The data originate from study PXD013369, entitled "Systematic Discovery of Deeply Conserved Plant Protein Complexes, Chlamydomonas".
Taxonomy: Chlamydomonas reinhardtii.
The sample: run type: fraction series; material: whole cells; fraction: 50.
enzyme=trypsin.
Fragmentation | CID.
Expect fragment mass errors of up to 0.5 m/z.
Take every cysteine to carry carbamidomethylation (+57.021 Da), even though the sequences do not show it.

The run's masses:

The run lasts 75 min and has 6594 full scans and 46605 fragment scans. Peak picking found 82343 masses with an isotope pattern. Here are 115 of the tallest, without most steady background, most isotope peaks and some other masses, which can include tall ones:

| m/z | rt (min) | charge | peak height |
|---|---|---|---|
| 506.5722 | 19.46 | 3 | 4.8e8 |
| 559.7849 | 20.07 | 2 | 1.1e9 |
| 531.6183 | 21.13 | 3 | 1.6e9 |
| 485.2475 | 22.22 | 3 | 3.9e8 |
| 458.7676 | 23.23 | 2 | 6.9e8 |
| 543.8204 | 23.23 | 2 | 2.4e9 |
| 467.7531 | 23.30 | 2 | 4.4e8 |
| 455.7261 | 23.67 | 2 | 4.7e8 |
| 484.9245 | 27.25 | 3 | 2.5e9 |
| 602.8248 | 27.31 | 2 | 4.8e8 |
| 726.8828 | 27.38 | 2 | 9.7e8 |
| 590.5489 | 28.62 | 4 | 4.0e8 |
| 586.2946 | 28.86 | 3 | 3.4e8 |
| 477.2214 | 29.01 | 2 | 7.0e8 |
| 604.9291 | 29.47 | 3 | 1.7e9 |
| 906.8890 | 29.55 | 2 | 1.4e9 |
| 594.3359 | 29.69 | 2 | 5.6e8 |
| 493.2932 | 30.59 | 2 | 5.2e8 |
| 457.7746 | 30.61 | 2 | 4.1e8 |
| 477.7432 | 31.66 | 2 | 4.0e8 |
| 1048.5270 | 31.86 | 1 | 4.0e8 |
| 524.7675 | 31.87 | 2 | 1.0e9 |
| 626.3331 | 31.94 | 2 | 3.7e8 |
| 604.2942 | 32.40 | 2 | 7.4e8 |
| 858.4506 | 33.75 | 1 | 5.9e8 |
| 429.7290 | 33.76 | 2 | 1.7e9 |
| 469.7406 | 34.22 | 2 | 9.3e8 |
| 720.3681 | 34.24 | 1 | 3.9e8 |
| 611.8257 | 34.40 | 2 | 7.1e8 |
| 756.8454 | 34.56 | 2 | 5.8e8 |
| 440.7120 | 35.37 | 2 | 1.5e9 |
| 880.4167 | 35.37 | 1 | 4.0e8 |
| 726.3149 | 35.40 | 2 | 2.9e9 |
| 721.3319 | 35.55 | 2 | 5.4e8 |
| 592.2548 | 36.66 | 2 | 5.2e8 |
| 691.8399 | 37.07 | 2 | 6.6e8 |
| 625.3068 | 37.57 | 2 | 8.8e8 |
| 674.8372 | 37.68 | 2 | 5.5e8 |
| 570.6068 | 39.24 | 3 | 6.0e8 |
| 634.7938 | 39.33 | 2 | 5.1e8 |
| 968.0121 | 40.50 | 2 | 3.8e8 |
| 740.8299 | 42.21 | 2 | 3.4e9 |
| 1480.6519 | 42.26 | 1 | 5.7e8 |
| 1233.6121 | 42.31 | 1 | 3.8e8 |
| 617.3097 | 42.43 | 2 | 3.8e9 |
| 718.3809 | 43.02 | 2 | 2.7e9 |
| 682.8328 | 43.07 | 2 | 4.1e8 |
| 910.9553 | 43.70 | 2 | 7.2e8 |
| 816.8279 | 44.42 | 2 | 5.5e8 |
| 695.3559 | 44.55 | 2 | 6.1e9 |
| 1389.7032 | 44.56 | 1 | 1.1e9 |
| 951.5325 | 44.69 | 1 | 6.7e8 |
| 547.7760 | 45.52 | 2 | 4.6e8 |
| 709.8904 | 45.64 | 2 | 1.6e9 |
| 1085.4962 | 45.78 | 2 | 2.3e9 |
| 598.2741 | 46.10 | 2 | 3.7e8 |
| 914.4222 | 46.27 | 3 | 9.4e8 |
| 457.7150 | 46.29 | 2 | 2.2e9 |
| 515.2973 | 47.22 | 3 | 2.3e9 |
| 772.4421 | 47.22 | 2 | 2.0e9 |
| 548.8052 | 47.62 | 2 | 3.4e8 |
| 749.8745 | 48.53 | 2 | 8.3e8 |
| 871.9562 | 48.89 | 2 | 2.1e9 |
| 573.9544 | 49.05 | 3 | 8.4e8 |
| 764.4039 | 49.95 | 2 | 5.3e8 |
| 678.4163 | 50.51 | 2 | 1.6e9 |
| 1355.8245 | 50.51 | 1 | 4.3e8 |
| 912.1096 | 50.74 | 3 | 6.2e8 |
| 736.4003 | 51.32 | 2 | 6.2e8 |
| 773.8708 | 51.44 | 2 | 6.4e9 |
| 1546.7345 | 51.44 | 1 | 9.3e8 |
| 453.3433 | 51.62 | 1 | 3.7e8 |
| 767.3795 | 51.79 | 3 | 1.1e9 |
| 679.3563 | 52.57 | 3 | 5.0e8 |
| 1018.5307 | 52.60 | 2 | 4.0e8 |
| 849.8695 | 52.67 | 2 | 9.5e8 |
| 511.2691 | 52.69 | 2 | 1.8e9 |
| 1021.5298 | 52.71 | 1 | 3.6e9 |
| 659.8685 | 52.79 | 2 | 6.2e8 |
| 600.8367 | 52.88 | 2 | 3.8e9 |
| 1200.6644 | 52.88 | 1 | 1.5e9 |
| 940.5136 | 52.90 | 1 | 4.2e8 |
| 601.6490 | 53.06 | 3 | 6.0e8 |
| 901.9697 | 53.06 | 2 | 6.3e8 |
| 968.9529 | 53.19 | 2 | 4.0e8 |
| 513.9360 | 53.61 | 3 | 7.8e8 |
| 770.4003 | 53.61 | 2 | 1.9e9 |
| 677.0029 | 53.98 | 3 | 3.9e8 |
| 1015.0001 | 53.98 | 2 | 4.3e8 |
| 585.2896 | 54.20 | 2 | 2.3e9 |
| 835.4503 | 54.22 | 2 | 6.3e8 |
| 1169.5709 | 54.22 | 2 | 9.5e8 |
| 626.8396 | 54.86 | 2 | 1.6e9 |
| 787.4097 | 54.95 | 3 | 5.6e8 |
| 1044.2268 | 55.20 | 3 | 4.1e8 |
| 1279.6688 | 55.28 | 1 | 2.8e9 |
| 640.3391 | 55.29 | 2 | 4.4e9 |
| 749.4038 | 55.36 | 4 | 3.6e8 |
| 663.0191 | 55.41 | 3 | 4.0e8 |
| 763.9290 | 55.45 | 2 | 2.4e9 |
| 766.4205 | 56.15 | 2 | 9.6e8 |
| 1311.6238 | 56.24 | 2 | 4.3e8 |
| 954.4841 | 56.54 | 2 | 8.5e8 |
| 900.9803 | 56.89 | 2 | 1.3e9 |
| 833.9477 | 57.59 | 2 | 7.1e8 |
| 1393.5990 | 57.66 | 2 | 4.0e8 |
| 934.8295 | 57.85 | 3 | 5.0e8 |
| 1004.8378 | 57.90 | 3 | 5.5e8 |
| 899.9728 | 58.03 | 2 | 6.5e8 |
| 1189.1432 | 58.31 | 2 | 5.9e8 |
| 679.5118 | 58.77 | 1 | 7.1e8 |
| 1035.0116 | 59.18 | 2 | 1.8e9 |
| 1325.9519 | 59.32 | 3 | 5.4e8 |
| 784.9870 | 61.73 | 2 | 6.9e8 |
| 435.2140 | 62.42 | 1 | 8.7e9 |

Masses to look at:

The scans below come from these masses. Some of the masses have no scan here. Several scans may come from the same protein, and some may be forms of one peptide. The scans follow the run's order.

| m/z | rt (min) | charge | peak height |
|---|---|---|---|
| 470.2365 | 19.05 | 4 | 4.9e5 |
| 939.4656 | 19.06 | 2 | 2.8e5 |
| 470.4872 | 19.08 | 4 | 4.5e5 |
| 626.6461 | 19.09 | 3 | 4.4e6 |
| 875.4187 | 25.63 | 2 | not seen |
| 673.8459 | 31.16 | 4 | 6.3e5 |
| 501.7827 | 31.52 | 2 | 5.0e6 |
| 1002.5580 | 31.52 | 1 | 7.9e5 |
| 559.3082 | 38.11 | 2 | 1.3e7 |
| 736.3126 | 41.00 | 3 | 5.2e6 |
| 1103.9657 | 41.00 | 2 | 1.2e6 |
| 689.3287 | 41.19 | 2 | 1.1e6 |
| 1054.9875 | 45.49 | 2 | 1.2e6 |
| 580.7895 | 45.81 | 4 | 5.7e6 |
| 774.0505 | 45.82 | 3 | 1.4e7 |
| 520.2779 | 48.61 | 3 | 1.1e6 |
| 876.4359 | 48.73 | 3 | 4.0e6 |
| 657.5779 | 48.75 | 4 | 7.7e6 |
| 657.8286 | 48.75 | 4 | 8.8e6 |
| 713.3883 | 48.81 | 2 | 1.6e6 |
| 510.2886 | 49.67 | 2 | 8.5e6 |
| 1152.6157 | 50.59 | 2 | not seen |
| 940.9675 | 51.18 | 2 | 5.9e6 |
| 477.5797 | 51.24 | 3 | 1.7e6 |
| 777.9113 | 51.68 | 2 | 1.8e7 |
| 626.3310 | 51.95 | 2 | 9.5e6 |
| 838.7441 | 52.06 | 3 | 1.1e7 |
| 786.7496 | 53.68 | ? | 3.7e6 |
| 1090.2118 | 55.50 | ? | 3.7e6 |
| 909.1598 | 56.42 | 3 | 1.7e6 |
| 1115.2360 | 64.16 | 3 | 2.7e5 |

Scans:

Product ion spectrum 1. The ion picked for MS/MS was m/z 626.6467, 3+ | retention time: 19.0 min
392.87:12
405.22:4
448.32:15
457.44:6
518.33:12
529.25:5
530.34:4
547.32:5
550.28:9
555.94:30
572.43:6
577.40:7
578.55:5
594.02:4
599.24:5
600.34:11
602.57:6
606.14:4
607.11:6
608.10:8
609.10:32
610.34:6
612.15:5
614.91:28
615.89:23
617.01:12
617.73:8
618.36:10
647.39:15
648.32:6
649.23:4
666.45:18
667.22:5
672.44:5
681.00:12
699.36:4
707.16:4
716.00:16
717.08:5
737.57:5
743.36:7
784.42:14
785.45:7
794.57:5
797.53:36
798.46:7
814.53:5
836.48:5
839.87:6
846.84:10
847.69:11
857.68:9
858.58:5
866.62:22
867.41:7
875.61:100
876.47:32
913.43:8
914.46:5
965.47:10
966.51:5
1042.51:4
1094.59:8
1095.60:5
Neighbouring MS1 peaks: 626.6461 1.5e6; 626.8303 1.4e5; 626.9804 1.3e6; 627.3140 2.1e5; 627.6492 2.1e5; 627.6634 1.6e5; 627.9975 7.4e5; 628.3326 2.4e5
ID: KGVYVTSTEEHELNGSK, probability 0.99
From: Uncharacterized protein (CHLRE_09g395800v5, A0A2K3DD74)
Annotation:
m/z 392.87: y7^2
m/z 405.22: y4
m/z 448.32: b4
m/z 457.44: y8^2
m/z 518.33: y5
m/z 547.32: b5
m/z 572.43: y10^2
m/z 647.39: y6
m/z 666.45: y12^2
m/z 681.00: b12^2
m/z 716.00: y13^2
m/z 737.57: b13^2
m/z 784.42: y7
m/z 794.57: b14^2
m/z 797.53: y14^2
m/z 836.48: b8
m/z 846.84: y15^2
m/z 866.62: b16^2 or y16-H2O^2
m/z 875.61: y16^2
m/z 913.43: y8
m/z 914.46: y8 13C
m/z 965.47: b9
m/z 966.51: b9 13C
m/z 1042.51: y9
m/z 1094.59: b10
m/z 1095.60: b10 13C

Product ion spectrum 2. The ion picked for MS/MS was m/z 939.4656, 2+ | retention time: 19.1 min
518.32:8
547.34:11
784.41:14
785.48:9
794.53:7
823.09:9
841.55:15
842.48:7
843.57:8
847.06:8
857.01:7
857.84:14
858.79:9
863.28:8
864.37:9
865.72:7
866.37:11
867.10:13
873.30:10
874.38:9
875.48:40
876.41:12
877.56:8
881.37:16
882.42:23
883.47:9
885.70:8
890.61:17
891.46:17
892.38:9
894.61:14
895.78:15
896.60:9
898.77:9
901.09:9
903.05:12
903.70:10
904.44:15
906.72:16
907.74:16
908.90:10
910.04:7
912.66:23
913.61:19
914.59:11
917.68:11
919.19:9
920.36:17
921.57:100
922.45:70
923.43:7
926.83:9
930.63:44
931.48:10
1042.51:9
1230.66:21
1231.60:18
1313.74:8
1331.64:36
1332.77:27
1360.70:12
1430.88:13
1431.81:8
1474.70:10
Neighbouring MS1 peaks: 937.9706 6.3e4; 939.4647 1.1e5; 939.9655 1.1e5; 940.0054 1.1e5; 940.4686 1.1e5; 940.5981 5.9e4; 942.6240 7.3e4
Same neutral mass as scan 1, in a different charge state and at about the same time. The peaks in common include that scan's b5, b14^2, y5, y7, y9, y15^2 and y16^2.
ID: KGVYVTSTEEHELNGSK, probability 0.99
From: Uncharacterized protein (CHLRE_09g395800v5, A0A2K3DD74)
Annotation:
m/z 518.32: y5
m/z 547.34: b5
m/z 784.41: y7
m/z 785.48: y7 13C
m/z 794.53: b14^2
m/z 847.06: y15^2
m/z 875.48: y16^2
m/z 930.63: p-H2O^2
m/z 1042.51: y9
m/z 1230.66: y11
m/z 1331.64: y12
m/z 1332.77: y12 13C
m/z 1360.70: b12
m/z 1430.88: y13
m/z 1431.81: y13 13C

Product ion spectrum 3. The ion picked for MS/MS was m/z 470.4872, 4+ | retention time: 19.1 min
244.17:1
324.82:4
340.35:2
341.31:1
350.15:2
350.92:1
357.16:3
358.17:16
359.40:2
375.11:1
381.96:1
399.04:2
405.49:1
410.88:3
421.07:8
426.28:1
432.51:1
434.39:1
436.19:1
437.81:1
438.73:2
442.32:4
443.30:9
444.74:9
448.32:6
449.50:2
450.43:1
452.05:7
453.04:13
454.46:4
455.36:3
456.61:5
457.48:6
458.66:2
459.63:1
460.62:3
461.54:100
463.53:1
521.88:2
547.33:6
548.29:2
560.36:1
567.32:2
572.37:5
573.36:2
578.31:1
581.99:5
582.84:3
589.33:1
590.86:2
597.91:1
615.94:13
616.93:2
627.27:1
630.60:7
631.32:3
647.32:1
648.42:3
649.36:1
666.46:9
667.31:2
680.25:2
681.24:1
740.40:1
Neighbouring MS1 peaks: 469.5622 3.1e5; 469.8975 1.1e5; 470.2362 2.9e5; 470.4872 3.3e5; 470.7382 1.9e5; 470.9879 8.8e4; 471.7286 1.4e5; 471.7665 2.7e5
ID: KGVYVTSTEEHELNGSK via the M+1 peak, probability 0.99
From: Uncharacterized protein (CHLRE_09g395800v5, A0A2K3DD74)
Annotation:
m/z 444.74: y12^3
m/z 448.32: b4
m/z 449.50: b4 13C
m/z 457.48: y8^2
m/z 547.33: b5
m/z 548.29: b5 13C
m/z 615.94: y11^2
m/z 648.42: b6
m/z 649.36: b6 13C
m/z 666.46: y12^2

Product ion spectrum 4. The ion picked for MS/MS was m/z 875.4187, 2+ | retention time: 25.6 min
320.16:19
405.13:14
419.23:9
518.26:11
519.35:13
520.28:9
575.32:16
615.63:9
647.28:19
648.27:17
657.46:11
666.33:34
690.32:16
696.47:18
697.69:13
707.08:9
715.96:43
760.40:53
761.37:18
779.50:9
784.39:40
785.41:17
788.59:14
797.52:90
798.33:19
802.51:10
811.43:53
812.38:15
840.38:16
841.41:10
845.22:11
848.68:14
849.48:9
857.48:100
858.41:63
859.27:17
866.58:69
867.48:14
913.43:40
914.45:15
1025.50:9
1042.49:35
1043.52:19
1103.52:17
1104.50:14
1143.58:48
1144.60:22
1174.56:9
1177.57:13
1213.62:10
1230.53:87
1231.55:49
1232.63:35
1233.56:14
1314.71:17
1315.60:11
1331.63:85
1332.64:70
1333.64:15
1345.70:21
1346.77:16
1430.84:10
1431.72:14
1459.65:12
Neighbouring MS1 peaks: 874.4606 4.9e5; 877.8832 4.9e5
Compared with scan 2, the neutral mass is about 128.09 Da lighter. Shared peaks include scan 2's y5, y7, y9, y11 and y12. Moved by the same mass: that scan's b5 to 419.23 (b4 here).
ID: GVYVTSTEEHELNGSK, probability 0.99
From: Uncharacterized protein (CHLRE_09g395800v5, A0A2K3DD74)
Annotation:
m/z 320.16: b3
m/z 405.13: y4
m/z 419.23: b4
m/z 518.26: y5
m/z 520.28: b5
m/z 647.28: y6
m/z 666.33: y12^2
m/z 690.32: b7-H2O
m/z 715.96: y13^2
m/z 784.39: y7
m/z 785.41: y7 13C
m/z 797.52: y14^2
m/z 802.51: b15^2
m/z 866.58: p-H2O^2
m/z 913.43: y8
m/z 914.45: y8 13C
m/z 1025.50: y9-NH3
m/z 1042.49: y9
m/z 1043.52: y9 13C
m/z 1103.52: b10
m/z 1104.50: b10 13C
m/z 1143.58: y10
m/z 1144.60: y10 13C
m/z 1230.53: y11
m/z 1231.55: y11 13C
m/z 1331.63: y12
m/z 1332.64: y12 13C
m/z 1345.70: b12
m/z 1346.77: b12 13C
m/z 1431.72: a13
m/z 1459.65: b13

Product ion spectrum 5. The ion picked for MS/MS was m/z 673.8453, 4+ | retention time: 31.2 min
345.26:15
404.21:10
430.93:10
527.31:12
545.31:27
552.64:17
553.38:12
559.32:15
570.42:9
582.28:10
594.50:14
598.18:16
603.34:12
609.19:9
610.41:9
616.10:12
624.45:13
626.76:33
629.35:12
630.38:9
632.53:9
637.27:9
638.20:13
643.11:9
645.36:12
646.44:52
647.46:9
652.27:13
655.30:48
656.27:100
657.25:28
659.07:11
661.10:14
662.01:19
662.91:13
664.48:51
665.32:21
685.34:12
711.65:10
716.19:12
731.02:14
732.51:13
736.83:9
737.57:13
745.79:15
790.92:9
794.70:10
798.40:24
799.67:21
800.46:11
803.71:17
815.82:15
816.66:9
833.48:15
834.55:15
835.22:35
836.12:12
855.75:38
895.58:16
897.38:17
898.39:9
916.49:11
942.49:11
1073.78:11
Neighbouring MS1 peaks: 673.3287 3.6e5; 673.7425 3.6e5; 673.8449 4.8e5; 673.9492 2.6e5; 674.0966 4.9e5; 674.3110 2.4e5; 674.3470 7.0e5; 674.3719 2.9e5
Relative to scan 1, the neutral mass is about 814.43 Da heavier. The peaks in common include that scan's b13^2 and b14^2. Shifted by that mass, divided by the ion's charge: scan 1's y12^2 to 1073.78 (y20^2 here).
ID: KGVYVTSTEEHELNGSKGTANLVMK, probability 0.75; alternatively something unlisted, probability 0.25
From: Uncharacterized protein (CHLRE_09g395800v5, A0A2K3DD74), if the peptide is right
Annotation:
m/z 737.57: b13^2
m/z 794.70: b14^2
m/z 833.48: y8
m/z 855.75: y24^3
m/z 1073.78: y20^2

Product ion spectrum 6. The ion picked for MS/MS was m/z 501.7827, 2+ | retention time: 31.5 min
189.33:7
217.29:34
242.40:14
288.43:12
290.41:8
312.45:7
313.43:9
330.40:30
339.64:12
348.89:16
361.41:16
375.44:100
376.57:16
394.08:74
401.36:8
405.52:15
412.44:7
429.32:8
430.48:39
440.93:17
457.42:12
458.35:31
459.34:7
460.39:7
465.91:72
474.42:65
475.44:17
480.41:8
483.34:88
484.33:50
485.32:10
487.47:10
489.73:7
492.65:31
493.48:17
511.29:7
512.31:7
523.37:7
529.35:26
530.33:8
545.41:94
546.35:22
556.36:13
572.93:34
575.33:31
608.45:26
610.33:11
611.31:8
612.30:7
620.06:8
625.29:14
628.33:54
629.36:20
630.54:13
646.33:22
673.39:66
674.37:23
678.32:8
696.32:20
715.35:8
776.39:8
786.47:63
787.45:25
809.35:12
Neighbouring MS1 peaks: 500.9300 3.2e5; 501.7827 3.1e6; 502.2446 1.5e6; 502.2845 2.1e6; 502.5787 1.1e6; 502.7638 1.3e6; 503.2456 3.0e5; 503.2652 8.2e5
ID: SELQAVSLR, probability 0.99
From: Subunit of the ESCRT-III complex (CHLRE_04g213450v5, A0A2K3DTX2)
Annotation:
m/z 189.33: a2
m/z 217.29: b2
m/z 288.43: y2
m/z 330.40: b3
m/z 375.44: y3
m/z 376.57: y3 13C
m/z 394.08: y7^2
m/z 457.42: y4-NH3
m/z 458.35: b4
m/z 459.34: b4 13C
m/z 474.42: y4
m/z 475.44: y4 13C
m/z 492.65: p-H2O^2
m/z 511.29: b5-H2O
m/z 512.31: b5-NH3
m/z 529.35: b5
m/z 530.33: b5 13C
m/z 545.41: y5
m/z 546.35: y5 13C
m/z 610.33: b6-H2O
m/z 628.33: b6
m/z 629.36: b6 13C
m/z 673.39: y6
m/z 674.37: y6 13C
m/z 715.35: b7
m/z 786.47: y7
m/z 787.45: y7 13C

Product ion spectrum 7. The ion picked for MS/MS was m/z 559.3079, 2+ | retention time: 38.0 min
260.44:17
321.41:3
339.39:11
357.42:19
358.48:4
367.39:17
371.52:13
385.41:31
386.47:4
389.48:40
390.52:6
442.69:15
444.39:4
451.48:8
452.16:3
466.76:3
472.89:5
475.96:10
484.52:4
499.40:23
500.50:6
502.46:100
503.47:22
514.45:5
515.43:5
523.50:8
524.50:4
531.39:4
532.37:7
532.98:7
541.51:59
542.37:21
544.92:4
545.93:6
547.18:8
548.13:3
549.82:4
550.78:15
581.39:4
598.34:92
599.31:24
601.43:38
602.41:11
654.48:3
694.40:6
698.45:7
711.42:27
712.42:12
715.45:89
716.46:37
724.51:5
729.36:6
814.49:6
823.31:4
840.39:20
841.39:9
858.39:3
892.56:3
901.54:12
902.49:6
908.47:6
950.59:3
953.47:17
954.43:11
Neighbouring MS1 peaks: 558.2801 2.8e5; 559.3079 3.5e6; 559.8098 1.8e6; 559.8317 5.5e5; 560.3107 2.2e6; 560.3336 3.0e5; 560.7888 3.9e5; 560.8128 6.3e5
ID: ESSVNVLEIK, probability 0.99
From: Uncharacterized protein (CHLRE_09g395800v5, A0A2K3DD74)
Annotation:
m/z 260.44: y2
m/z 385.41: b4-H2O
m/z 386.47: b4-H2O 13C
m/z 389.48: y3
m/z 390.52: y3 13C
m/z 499.40: b5-H2O
m/z 500.50: b5-H2O 13C
m/z 502.46: y4
m/z 503.47: y4 13C
m/z 598.34: b6-H2O
m/z 601.43: y5
m/z 602.41: y5 13C
m/z 698.45: y6-NH3
m/z 711.42: b7-H2O
m/z 715.45: y6
m/z 716.46: y6 13C
m/z 729.36: b7
m/z 814.49: y7
m/z 840.39: b8-H2O
m/z 841.39: b8-H2O 13C
m/z 858.39: b8
m/z 901.54: y8
m/z 902.49: y8 13C
m/z 953.47: b9-H2O
m/z 954.43: b9-H2O 13C

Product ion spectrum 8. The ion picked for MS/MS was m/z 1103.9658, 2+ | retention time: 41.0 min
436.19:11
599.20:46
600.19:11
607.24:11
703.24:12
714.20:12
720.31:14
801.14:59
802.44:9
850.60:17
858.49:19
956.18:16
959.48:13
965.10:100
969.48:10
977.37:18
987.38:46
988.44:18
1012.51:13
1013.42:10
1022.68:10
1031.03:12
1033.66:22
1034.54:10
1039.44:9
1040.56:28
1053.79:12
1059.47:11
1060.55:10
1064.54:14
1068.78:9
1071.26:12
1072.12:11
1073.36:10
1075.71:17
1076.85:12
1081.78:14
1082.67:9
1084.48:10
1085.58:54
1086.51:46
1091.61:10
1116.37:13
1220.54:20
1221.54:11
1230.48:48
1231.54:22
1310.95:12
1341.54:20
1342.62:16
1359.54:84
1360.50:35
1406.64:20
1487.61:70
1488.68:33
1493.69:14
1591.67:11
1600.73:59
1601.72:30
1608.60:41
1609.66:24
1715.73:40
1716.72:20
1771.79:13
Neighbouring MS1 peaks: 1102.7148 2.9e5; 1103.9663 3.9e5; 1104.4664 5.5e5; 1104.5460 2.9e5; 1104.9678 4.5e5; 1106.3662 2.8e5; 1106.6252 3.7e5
ID: YDNVDLKENEWSDYCEK, probability 0.99
From: Uncharacterized protein (CHLRE_09g395800v5, A0A2K3DD74)
Annotation:
m/z 436.19: y3
m/z 599.20: y4
m/z 600.19: y4 13C
m/z 607.24: b5
m/z 703.24: b6-NH3
m/z 714.20: y5
m/z 720.31: b6
m/z 801.14: y12^2 or y6
m/z 858.49: y13^2
m/z 959.48: b8-H2O
m/z 965.10: y15^2
m/z 977.37: b8
m/z 987.38: y7
m/z 988.44: y7 13C
m/z 1022.68: y16^2
m/z 1031.03: b16^2
m/z 1091.61: b9
m/z 1116.37: y8
m/z 1220.54: b10
m/z 1221.54: b10 13C
m/z 1230.48: y9
m/z 1231.54: y9 13C
m/z 1341.54: y10-H2O
m/z 1342.62: y10-H2O 13C
m/z 1359.54: y10
m/z 1360.50: y10 13C
m/z 1406.64: b11
m/z 1487.61: y11
m/z 1488.68: y11 13C
m/z 1493.69: b12
m/z 1591.67: b13-NH3
m/z 1600.73: y12
m/z 1601.72: y12 13C
m/z 1608.60: b13
m/z 1609.66: b13 13C
m/z 1715.73: y13
m/z 1716.72: y13 13C
m/z 1771.79: b14

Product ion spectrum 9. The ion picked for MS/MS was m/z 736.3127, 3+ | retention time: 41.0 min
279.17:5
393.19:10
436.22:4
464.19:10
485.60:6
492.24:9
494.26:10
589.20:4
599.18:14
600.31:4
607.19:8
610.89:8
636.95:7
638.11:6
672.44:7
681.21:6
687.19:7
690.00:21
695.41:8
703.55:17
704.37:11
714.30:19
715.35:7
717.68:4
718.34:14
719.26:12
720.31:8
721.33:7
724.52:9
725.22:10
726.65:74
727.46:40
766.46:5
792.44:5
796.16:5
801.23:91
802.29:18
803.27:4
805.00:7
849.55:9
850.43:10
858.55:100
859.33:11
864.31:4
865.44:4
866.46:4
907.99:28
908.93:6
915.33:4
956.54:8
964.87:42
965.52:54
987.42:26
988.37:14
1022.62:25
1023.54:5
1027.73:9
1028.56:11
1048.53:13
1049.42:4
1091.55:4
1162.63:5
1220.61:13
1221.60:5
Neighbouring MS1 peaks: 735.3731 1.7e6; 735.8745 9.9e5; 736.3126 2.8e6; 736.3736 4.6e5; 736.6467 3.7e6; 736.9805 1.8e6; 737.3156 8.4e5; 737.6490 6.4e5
The same neutral mass as scan 8, at another charge and at about the same time. The peaks in common include scan 8's b10, y3, y4, y5, y7, y13^2, y15^2 and y16^2.
ID: YDNVDLKENEWSDYCEK, probability 0.99
From: Uncharacterized protein (CHLRE_09g395800v5, A0A2K3DD74)
Annotation:
m/z 279.17: b2
m/z 393.19: b3
m/z 436.22: y3
m/z 464.19: a4
m/z 492.24: b4
m/z 494.26: y7^2
m/z 589.20: b5-H2O
m/z 599.18: y4
m/z 600.31: y4 13C
m/z 607.19: b5
m/z 610.89: b10^2
m/z 714.30: y5
m/z 715.35: y5 13C
m/z 801.23: y6 or y12^2
m/z 805.00: b13^2
m/z 849.55: y13-H2O^2
m/z 858.55: y13^2
m/z 907.99: y14^2
m/z 964.87: y15^2
m/z 987.42: y7
m/z 988.37: y7 13C
m/z 1022.62: y16^2
m/z 1091.55: b9
m/z 1220.61: b10
m/z 1221.60: b10 13C

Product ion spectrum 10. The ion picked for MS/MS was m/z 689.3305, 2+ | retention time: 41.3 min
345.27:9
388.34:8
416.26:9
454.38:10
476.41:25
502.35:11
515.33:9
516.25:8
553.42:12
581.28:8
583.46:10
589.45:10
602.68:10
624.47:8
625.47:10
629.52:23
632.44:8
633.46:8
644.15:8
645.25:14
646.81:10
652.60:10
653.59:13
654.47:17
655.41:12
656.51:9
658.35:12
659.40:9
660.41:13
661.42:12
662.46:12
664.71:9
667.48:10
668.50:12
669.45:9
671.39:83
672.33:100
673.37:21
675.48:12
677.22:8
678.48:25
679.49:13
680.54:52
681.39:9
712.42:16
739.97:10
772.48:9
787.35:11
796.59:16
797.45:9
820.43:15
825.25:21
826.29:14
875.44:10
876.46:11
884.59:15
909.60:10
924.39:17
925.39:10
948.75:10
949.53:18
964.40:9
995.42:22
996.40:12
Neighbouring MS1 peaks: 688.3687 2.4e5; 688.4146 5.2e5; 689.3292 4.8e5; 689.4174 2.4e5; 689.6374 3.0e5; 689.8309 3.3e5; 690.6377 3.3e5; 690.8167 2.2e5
ID: VLAVAVEDMDCR, probability 0.90
From: D-lactate dehydrogenase (cytochrome) (CHLRE_10g434900v5, A0A2K3DA47)
Annotation:
m/z 454.38: b5
m/z 553.42: b6
m/z 581.28: y4
m/z 583.46: y10^2
m/z 680.54: p-H2O^2
m/z 825.25: y6
m/z 826.29: y6 13C
m/z 924.39: y7
m/z 925.39: y7 13C
m/z 995.42: y8
m/z 996.40: y8 13C

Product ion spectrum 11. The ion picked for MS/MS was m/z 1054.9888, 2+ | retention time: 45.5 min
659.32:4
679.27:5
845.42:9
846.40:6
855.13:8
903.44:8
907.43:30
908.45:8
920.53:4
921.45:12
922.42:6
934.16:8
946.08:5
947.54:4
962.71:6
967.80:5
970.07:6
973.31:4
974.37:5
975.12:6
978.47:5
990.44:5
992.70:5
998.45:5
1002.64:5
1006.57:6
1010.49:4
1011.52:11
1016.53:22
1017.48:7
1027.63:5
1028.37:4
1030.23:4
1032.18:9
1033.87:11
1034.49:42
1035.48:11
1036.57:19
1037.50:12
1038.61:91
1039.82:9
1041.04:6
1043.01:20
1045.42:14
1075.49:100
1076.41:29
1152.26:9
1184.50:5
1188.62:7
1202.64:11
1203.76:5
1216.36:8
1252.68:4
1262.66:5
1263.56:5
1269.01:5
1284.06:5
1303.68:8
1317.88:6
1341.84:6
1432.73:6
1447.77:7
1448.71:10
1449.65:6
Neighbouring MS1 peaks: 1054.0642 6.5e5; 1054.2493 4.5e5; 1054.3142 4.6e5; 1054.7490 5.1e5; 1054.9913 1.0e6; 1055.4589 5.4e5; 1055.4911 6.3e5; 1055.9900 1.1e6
ID: EIIGTYEDIPAPDM[Oxidation]NTDAK, probability 0.90
From: Glutamate dehydrogenase (CHLRE_05g232150v5, A0A2K3DS23)
Annotation:
m/z 659.32: b6-H2O
m/z 903.44: b8-H2O
m/z 907.43: y8
m/z 908.45: y8 13C
m/z 921.45: b8
m/z 922.42: b8 13C
m/z 978.47: y9
m/z 1006.57: a9
m/z 1016.53: b9-H2O
m/z 1017.48: b9-H2O 13C
m/z 1034.49: b9
m/z 1035.48: b9 13C
m/z 1075.49: y10
m/z 1076.41: y10 13C
m/z 1188.62: y11
m/z 1202.64: b11
m/z 1203.76: b11 13C
m/z 1303.68: y12
m/z 1432.73: y13

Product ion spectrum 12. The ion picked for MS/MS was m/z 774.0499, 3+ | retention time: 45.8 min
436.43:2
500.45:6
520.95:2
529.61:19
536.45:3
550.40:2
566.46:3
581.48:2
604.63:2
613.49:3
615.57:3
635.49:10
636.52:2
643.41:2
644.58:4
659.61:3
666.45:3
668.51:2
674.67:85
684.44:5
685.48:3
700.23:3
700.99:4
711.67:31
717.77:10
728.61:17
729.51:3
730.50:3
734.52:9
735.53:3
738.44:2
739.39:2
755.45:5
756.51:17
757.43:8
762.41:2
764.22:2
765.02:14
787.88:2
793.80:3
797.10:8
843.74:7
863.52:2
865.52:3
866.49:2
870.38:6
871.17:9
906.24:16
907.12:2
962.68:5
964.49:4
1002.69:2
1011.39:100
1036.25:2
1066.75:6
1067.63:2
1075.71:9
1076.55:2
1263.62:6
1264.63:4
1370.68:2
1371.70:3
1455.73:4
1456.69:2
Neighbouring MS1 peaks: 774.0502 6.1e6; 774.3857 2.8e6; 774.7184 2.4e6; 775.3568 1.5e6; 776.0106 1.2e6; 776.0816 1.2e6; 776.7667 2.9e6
ID: GLEPIAFHPEGDWHVVSSGGTK, probability 0.99
From: Uncharacterized protein (CHLRE_09g395800v5, A0A2K3DD74)
Annotation:
m/z 436.43: y9^2
m/z 529.61: y10^2
m/z 536.45: y6
m/z 581.48: b6
m/z 615.57: y12^2
m/z 635.49: y7
m/z 636.52: y7 13C
m/z 674.67: y19^3
m/z 711.67: y20-H2O^3
m/z 717.77: y20^3
m/z 728.61: b7 or y14^2
m/z 734.52: y8
m/z 735.53: y8 13C
m/z 797.10: y15^2
m/z 843.74: b15^2
m/z 865.52: b8
m/z 866.49: b8 13C
m/z 906.24: y17^2
m/z 1011.39: y19^2
m/z 1075.71: y20^2
m/z 1263.62: b12
m/z 1264.63: b12 13C
m/z 1455.73: y14
m/z 1456.69: y14 13C

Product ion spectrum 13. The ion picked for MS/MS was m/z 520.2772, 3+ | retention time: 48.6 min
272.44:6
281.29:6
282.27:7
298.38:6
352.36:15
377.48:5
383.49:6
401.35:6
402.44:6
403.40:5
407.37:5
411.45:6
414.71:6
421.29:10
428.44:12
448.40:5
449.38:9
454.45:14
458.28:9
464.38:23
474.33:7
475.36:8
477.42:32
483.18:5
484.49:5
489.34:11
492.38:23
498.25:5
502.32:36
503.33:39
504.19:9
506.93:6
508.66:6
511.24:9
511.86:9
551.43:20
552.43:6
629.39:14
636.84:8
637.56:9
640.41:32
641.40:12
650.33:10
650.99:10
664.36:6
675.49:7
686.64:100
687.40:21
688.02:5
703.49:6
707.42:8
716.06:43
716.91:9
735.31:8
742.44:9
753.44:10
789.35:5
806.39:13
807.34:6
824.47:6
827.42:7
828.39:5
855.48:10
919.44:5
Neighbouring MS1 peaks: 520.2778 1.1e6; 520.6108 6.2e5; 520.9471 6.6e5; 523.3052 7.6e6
ID: KMADAFAALWAVHK, probability 0.99
From: Glutamate dehydrogenase (CHLRE_05g232150v5, A0A2K3DS23)
Annotation:
m/z 448.40: y8^2
m/z 454.45: y4
m/z 629.39: b12-H2O^2
m/z 640.41: y5
m/z 641.40: y5 13C
m/z 650.33: y12^2
m/z 664.36: b6
m/z 716.06: y13^2
m/z 735.31: b7
m/z 753.44: y6
m/z 806.39: b8
m/z 807.34: b8 13C
m/z 824.47: y7
m/z 919.44: b9

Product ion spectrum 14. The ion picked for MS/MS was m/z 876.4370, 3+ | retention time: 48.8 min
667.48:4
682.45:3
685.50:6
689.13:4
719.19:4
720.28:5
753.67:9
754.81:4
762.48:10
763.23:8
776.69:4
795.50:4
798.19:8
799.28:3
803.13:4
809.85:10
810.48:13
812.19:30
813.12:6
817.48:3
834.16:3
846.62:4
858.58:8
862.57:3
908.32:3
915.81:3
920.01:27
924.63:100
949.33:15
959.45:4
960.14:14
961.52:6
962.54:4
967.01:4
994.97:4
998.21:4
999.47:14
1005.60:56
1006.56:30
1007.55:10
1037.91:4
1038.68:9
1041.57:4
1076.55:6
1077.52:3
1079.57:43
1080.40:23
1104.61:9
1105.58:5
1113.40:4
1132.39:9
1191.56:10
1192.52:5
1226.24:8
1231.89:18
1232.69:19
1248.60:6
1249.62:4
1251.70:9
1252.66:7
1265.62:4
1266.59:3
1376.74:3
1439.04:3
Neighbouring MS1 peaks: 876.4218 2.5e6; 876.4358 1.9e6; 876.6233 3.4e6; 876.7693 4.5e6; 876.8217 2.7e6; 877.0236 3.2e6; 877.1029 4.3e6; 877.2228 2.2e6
ID: GVTRPYTADDDGKFVPIIAFECR, probability 0.99
From: Uncharacterized protein (CHLRE_09g395800v5, A0A2K3DD74)
Annotation:
m/z 682.45: y5
m/z 753.67: b14-H2O^2
m/z 762.48: b14^2
m/z 795.50: y6
m/z 812.19: b15^2
m/z 834.16: y14^2
m/z 846.62: b8
m/z 961.52: b9
m/z 962.54: b9 13C
m/z 1005.60: y8
m/z 1006.56: y8 13C
m/z 1076.55: b10
m/z 1077.52: b10 13C
m/z 1104.61: y9
m/z 1105.58: y9 13C
m/z 1191.56: b11
m/z 1192.52: b11 13C
m/z 1248.60: b12
m/z 1249.62: b12 13C
m/z 1251.70: y10
m/z 1252.66: y10 13C
m/z 1376.74: b13

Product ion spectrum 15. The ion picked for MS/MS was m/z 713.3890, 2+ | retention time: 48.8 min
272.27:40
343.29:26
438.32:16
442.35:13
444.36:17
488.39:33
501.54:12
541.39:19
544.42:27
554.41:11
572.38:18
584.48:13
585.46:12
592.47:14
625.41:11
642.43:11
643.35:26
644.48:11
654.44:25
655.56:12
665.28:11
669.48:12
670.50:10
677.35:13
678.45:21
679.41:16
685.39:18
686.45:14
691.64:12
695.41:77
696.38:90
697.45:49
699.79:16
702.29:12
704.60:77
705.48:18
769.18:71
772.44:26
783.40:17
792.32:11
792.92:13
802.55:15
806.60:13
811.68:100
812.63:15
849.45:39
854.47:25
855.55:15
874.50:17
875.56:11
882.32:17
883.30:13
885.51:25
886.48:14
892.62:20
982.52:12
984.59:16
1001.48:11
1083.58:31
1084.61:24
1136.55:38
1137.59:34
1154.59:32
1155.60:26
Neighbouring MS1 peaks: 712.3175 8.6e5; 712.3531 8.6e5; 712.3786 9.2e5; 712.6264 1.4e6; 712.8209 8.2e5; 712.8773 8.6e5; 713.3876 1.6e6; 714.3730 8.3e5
ID: DAALAVLEAQTAPR, probability 0.99
From: Uncharacterized protein (CHLRE_17g745297v5, A0A2K3CS10)
Annotation:
m/z 272.27: y2
m/z 343.29: y3
m/z 442.35: b5
m/z 444.36: y4
m/z 541.39: b6
m/z 572.38: y5
m/z 625.41: y6-H2O
m/z 643.35: y6
m/z 644.48: y6 13C
m/z 654.44: b7
m/z 655.56: b7 13C
m/z 704.60: p-H2O^2
m/z 772.44: y7
m/z 783.40: b8
m/z 854.47: b9
m/z 855.55: b9 13C
m/z 885.51: y8
m/z 886.48: y8 13C
m/z 982.52: b10
m/z 984.59: y9
m/z 1083.58: b11
m/z 1084.61: b11 13C
m/z 1136.55: b12-H2O
m/z 1137.59: b12-H2O 13C
m/z 1154.59: b12
m/z 1155.60: b12 13C

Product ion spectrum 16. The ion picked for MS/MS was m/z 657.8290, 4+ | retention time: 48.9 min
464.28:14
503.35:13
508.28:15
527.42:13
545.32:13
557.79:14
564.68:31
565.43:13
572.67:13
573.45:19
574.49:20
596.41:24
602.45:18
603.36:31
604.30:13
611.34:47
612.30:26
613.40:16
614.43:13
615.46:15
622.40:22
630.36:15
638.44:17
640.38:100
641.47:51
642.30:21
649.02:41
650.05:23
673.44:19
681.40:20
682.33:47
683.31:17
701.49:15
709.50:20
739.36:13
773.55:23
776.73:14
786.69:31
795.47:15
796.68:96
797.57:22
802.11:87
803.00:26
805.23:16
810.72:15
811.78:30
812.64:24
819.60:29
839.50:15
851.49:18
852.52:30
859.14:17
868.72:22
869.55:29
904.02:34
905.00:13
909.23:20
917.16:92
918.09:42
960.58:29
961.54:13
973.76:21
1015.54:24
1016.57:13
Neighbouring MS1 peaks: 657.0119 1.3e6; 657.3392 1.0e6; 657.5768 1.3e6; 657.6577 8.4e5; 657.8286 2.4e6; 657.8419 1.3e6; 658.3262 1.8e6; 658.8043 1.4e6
ID: GVTRPYTADDDGKFVPIIAFECR via the M+1 peak, probability 0.85; alternatively something unlisted, probability 0.15
From: Uncharacterized protein (CHLRE_09g395800v5, A0A2K3DD74)
Annotation:
m/z 464.28: y3
m/z 596.41: b11^2
m/z 611.34: y4
m/z 682.33: y5
m/z 683.31: y5 13C
m/z 776.73: y13^2
m/z 795.47: y6
m/z 917.16: b17^2
m/z 973.76: b18^2

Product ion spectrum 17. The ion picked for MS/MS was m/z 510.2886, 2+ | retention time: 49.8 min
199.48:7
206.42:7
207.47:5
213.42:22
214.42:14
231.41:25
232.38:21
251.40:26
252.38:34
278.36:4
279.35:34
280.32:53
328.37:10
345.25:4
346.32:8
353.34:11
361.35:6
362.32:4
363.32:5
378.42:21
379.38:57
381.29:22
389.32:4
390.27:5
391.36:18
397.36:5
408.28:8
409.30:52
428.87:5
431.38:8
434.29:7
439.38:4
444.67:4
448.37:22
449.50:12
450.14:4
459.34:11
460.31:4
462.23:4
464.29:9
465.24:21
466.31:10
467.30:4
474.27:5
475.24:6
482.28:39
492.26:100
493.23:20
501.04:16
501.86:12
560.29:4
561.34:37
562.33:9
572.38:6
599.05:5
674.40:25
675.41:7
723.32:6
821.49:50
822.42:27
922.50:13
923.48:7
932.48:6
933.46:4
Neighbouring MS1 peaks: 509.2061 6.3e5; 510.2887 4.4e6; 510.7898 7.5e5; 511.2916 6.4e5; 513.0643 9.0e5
ID: PTFLLCIR, probability 0.99
From: Uncharacterized protein (CHLRE_09g395800v5, A0A2K3DD74)
Annotation:
m/z 346.32: b3
m/z 448.37: y3
m/z 459.34: b4
m/z 460.31: b4 13C
m/z 561.34: y4
m/z 562.33: y4 13C
m/z 572.38: b5
m/z 674.40: y5
m/z 675.41: y5 13C
m/z 821.49: y6
m/z 822.42: y6 13C
m/z 922.50: y7
m/z 923.48: y7 13C

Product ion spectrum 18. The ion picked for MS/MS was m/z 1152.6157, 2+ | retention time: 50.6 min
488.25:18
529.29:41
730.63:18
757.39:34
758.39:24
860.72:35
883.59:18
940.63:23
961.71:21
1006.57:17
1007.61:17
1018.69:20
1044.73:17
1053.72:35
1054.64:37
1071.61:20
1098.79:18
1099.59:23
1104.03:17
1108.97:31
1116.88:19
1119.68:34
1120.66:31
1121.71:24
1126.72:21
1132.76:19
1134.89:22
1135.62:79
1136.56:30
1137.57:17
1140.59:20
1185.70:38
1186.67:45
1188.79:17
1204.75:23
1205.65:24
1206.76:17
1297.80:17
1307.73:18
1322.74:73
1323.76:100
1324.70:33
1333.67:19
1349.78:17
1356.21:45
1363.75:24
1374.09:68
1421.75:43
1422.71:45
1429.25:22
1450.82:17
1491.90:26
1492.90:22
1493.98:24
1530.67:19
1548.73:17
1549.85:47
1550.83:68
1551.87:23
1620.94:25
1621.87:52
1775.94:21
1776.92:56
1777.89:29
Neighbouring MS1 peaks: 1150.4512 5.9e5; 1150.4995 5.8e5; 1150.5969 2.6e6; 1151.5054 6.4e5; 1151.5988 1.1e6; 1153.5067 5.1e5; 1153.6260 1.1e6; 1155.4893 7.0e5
ID: VVAISDVAGAVHNEQGLDIGALR, probability 0.99
From: Glutamate dehydrogenase (CHLRE_05g232150v5, A0A2K3DS23)
Annotation:
m/z 529.29: y5
m/z 757.39: y7
m/z 860.72: y17^2
m/z 883.59: b10
m/z 961.71: y19^2
m/z 1044.73: y21-H2O^2
m/z 1053.72: y21^2
m/z 1071.61: y10
m/z 1119.68: b12
m/z 1185.70: y11
m/z 1322.74: y12
m/z 1421.75: y13
m/z 1422.71: y13 13C
m/z 1549.85: y15
m/z 1620.94: y16
m/z 1775.94: b18

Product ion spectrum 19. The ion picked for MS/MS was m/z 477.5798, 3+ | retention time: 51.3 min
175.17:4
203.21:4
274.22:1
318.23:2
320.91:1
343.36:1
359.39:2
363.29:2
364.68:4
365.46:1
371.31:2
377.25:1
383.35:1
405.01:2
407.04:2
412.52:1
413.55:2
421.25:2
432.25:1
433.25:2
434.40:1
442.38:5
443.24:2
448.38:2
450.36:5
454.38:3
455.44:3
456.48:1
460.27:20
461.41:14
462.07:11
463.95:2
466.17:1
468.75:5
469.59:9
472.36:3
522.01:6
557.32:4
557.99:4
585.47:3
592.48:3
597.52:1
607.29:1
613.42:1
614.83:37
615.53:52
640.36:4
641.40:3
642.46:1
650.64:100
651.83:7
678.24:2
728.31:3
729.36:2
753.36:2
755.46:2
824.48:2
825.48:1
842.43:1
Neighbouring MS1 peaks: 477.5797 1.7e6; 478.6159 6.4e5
Against scan 13, this peptide measures about 128.09 Da lighter. Recurring here: scan 13's y4, y5, y8^2 and y12^2. Moved by the same mass: scan 13's b8 to 678.24 (b7 here).
ID: MADAFAALWAVHK, probability 0.99
From: Glutamate dehydrogenase (CHLRE_05g232150v5, A0A2K3DS23)
Annotation:
m/z 175.17: a2
m/z 203.21: b2
m/z 448.38: y8^2
m/z 454.38: y4
m/z 522.01: y9^2
m/z 557.32: y10^2
m/z 614.83: y11^2
m/z 640.36: y5
m/z 650.64: y12^2
m/z 678.24: b7

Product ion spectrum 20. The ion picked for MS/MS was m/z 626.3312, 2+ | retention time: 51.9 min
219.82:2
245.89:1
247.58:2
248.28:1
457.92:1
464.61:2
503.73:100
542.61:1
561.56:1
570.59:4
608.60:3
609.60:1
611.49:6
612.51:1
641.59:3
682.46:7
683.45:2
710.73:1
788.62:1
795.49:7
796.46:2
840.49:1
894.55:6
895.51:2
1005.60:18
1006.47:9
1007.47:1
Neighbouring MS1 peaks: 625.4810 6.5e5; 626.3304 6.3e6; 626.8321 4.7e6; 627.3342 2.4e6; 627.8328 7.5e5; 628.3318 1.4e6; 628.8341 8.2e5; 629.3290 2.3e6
Against scan 14, this peptide measures about 1375.64 Da lighter. The peaks in common include scan 14's y5, y6 and y8.
ID: FVPIIAFECR, probability 0.99
From: Uncharacterized protein (CHLRE_09g395800v5, A0A2K3DD74)
Annotation:
m/z 503.73: y8^2
m/z 570.59: b5
m/z 611.49: y4
m/z 612.51: y4 13C
m/z 641.59: b6
m/z 682.46: y5
m/z 683.45: y5 13C
m/z 795.49: y6
m/z 796.46: y6 13C
m/z 1005.60: y8
m/z 1006.47: y8 13C

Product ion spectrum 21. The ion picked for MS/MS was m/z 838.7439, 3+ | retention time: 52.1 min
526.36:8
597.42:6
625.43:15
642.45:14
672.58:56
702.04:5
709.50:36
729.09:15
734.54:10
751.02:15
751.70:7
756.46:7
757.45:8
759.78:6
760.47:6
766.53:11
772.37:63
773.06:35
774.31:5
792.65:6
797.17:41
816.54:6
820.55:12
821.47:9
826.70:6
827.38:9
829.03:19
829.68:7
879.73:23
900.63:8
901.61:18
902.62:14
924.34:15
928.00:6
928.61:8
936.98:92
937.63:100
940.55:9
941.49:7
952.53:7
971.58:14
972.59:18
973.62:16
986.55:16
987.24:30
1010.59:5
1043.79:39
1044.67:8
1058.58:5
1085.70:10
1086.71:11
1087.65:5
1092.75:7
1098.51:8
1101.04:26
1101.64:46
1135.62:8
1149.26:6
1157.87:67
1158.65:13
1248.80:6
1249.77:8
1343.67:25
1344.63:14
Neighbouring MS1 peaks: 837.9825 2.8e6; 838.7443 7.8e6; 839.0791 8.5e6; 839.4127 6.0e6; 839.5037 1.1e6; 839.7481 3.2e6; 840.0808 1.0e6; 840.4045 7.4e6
ID: AELDNVDTISIPSTTHWCLDVK, probability 0.99
From: Uncharacterized protein (CHLRE_09g395800v5, A0A2K3DD74)
Annotation:
m/z 642.45: b6
m/z 672.58: y11^2
m/z 729.09: y12^2 or b14^2
m/z 734.54: y19^3
m/z 757.45: b7
m/z 772.37: y13^2 or y20^3
m/z 820.55: y6
m/z 829.03: y14^2
m/z 879.73: y15^2
m/z 928.00: y16-H2O^2
m/z 936.98: y16^2
m/z 971.58: b9
m/z 986.55: y17^2
m/z 1043.79: y18^2
m/z 1101.04: y19^2
m/z 1157.87: y20^2
m/z 1343.67: y11
m/z 1344.63: y11 13C

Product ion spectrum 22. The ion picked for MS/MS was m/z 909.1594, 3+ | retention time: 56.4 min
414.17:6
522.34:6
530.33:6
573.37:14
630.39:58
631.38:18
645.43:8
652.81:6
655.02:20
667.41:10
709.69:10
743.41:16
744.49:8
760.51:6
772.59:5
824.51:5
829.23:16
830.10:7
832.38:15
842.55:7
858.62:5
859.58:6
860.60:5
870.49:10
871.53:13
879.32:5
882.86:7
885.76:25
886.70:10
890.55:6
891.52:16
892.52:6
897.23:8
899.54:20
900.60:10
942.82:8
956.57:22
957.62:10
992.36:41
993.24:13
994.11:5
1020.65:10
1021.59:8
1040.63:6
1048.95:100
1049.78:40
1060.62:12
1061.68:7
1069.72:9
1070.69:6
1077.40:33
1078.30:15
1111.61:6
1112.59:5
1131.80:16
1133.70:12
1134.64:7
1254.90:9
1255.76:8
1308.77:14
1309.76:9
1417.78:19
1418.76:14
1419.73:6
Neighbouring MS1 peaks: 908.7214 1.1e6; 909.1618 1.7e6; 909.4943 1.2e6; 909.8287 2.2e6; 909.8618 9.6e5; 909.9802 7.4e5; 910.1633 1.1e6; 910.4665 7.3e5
ID: QDILLHPCDVLIPAAIGGVIGPEEAK, probability 0.90
From: Glutamate dehydrogenase (CHLRE_05g232150v5, A0A2K3DS23)
Annotation:
m/z 573.37: y5
m/z 630.39: y6
m/z 631.38: y6 13C
m/z 652.81: b11^2
m/z 655.02: y14^2
m/z 743.41: y7
m/z 744.49: y7 13C
m/z 824.51: y8-H2O
m/z 829.23: b15^2
m/z 842.55: y8
m/z 885.76: b16^2
m/z 899.54: y9
m/z 900.60: y9 13C
m/z 942.82: b18^2
m/z 956.57: y10
m/z 957.62: y10 13C
m/z 992.36: b19^2
m/z 1048.95: b20^2
m/z 1069.72: y11
m/z 1070.69: y11 13C
m/z 1077.40: b21^2
m/z 1254.90: b24^2
m/z 1308.77: y14
m/z 1309.76: y14 13C
m/z 1417.78: b12
m/z 1418.76: b12 13C

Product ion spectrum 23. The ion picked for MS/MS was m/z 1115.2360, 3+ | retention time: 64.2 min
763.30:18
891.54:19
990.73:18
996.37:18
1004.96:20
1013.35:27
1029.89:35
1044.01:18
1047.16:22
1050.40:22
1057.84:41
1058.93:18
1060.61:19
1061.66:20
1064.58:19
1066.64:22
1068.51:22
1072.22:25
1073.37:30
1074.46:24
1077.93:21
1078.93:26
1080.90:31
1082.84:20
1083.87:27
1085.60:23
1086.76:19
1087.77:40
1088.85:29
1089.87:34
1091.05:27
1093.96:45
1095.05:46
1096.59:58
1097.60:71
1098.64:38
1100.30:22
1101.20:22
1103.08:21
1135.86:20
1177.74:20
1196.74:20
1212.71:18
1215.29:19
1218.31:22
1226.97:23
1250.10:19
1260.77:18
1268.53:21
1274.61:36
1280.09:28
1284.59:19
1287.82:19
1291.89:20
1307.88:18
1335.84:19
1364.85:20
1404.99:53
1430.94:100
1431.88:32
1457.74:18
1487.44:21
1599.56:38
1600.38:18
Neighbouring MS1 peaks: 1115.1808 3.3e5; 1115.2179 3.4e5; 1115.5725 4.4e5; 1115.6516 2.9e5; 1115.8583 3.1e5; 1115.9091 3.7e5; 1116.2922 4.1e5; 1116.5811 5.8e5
ID: GITVLPDIYTNGGGVTVSFFEWVQNLQNFK, probability 0.85; alternatively something unlisted, probability 0.15
From: Glutamate dehydrogenase (CHLRE_05g232150v5, A0A2K3DS23)
Annotation:
m/z 763.30: y6
m/z 891.54: y7
m/z 990.73: y8
m/z 1050.40: y18^2
m/z 1073.37: b10
m/z 1074.46: b10 13C
m/z 1078.93: y19^2
m/z 1177.74: b22^2 or y21-H2O^2
m/z 1218.31: b23-H2O^2
m/z 1268.53: y22^2
m/z 1284.59: b13-NH3
m/z 1404.99: b26^2
m/z 1430.94: y25^2
m/z 1457.74: b15
m/z 1487.44: y26^2
m/z 1599.56: b29^2 or y12

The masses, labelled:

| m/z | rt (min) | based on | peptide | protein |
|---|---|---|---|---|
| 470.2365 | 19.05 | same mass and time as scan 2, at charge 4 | KGVYVTSTEEHELNGSK | Uncharacterized protein (A0A2K3DD74) |
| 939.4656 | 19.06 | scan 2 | KGVYVTSTEEHELNGSK | Uncharacterized protein (A0A2K3DD74) |
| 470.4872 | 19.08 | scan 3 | KGVYVTSTEEHELNGSK via the M+1 peak | Uncharacterized protein (A0A2K3DD74) |
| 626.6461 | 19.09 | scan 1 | KGVYVTSTEEHELNGSK | Uncharacterized protein (A0A2K3DD74) |
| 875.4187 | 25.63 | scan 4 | GVYVTSTEEHELNGSK | Uncharacterized protein (A0A2K3DD74) |
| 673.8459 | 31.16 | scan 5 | KGVYVTSTEEHELNGSKGTANLVMK (uncertain) | Uncharacterized protein (A0A2K3DD74), if the peptide is right |
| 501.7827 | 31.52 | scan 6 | SELQAVSLR | Subunit of the ESCRT-III complex (A0A2K3DTX2) |
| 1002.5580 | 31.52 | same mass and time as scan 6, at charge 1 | SELQAVSLR | Subunit of the ESCRT-III complex (A0A2K3DTX2) |
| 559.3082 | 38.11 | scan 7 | ESSVNVLEIK | Uncharacterized protein (A0A2K3DD74) |
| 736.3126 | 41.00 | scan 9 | YDNVDLKENEWSDYCEK | Uncharacterized protein (A0A2K3DD74) |
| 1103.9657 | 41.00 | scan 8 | YDNVDLKENEWSDYCEK | Uncharacterized protein (A0A2K3DD74) |
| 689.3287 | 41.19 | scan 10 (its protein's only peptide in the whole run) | VLAVAVEDMDCR | D-lactate dehydrogenase (cytochrome) (A0A2K3DA47) (rests on one peptide) |
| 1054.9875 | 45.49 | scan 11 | EIIGTYEDIPAPDM[Oxidation]NTDAK | Glutamate dehydrogenase (A0A2K3DS23) |
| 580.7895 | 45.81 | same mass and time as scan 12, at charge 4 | GLEPIAFHPEGDWHVVSSGGTK | Uncharacterized protein (A0A2K3DD74) |
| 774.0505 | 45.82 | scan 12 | GLEPIAFHPEGDWHVVSSGGTK | Uncharacterized protein (A0A2K3DD74) |
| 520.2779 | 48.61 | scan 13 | KMADAFAALWAVHK | Glutamate dehydrogenase (A0A2K3DS23) |
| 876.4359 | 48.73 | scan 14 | GVTRPYTADDDGKFVPIIAFECR | Uncharacterized protein (A0A2K3DD74) |
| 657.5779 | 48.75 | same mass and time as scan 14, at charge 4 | GVTRPYTADDDGKFVPIIAFECR | Uncharacterized protein (A0A2K3DD74) |
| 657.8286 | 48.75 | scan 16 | GVTRPYTADDDGKFVPIIAFECR via the M+1 peak | Uncharacterized protein (A0A2K3DD74) |
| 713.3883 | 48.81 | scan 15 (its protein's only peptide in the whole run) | DAALAVLEAQTAPR | Uncharacterized protein (A0A2K3CS10) (rests on one peptide) |
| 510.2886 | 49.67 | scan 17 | PTFLLCIR | Uncharacterized protein (A0A2K3DD74) |
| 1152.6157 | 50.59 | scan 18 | VVAISDVAGAVHNEQGLDIGALR | Glutamate dehydrogenase (A0A2K3DS23) |
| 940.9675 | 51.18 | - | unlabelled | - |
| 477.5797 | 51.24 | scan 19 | MADAFAALWAVHK | Glutamate dehydrogenase (A0A2K3DS23) |
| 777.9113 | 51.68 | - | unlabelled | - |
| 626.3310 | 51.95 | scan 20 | FVPIIAFECR | Uncharacterized protein (A0A2K3DD74) |
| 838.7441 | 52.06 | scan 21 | AELDNVDTISIPSTTHWCLDVK | Uncharacterized protein (A0A2K3DD74) |
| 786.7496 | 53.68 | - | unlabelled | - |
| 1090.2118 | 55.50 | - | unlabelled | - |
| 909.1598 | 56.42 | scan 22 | QDILLHPCDVLIPAAIGGVIGPEEAK | Glutamate dehydrogenase (A0A2K3DS23) |
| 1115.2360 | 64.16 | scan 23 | GITVLPDIYTNGGGVTVSFFEWVQNLQNFK | Glutamate dehydrogenase (A0A2K3DS23) |

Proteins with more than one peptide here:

- Scans 1, 2, 3, 4, 7, 8, 9, 12, 14, 16, 17, 20 and 21: 9 peptides of Uncharacterized protein (CHLRE_09g395800v5, A0A2K3DD74). These scans cover residues 2-31, 40-56 and 72-143 of its 162 residues. Scan 5 may belong here too.
- Scans 11, 13, 18, 19, 22 and 23: 6 peptides of Glutamate dehydrogenase (CHLRE_05g232150v5, A0A2K3DS23). These scans cover residues 167-185, 270-292, 313-338, 365-394 and 407-420 of its 448 residues.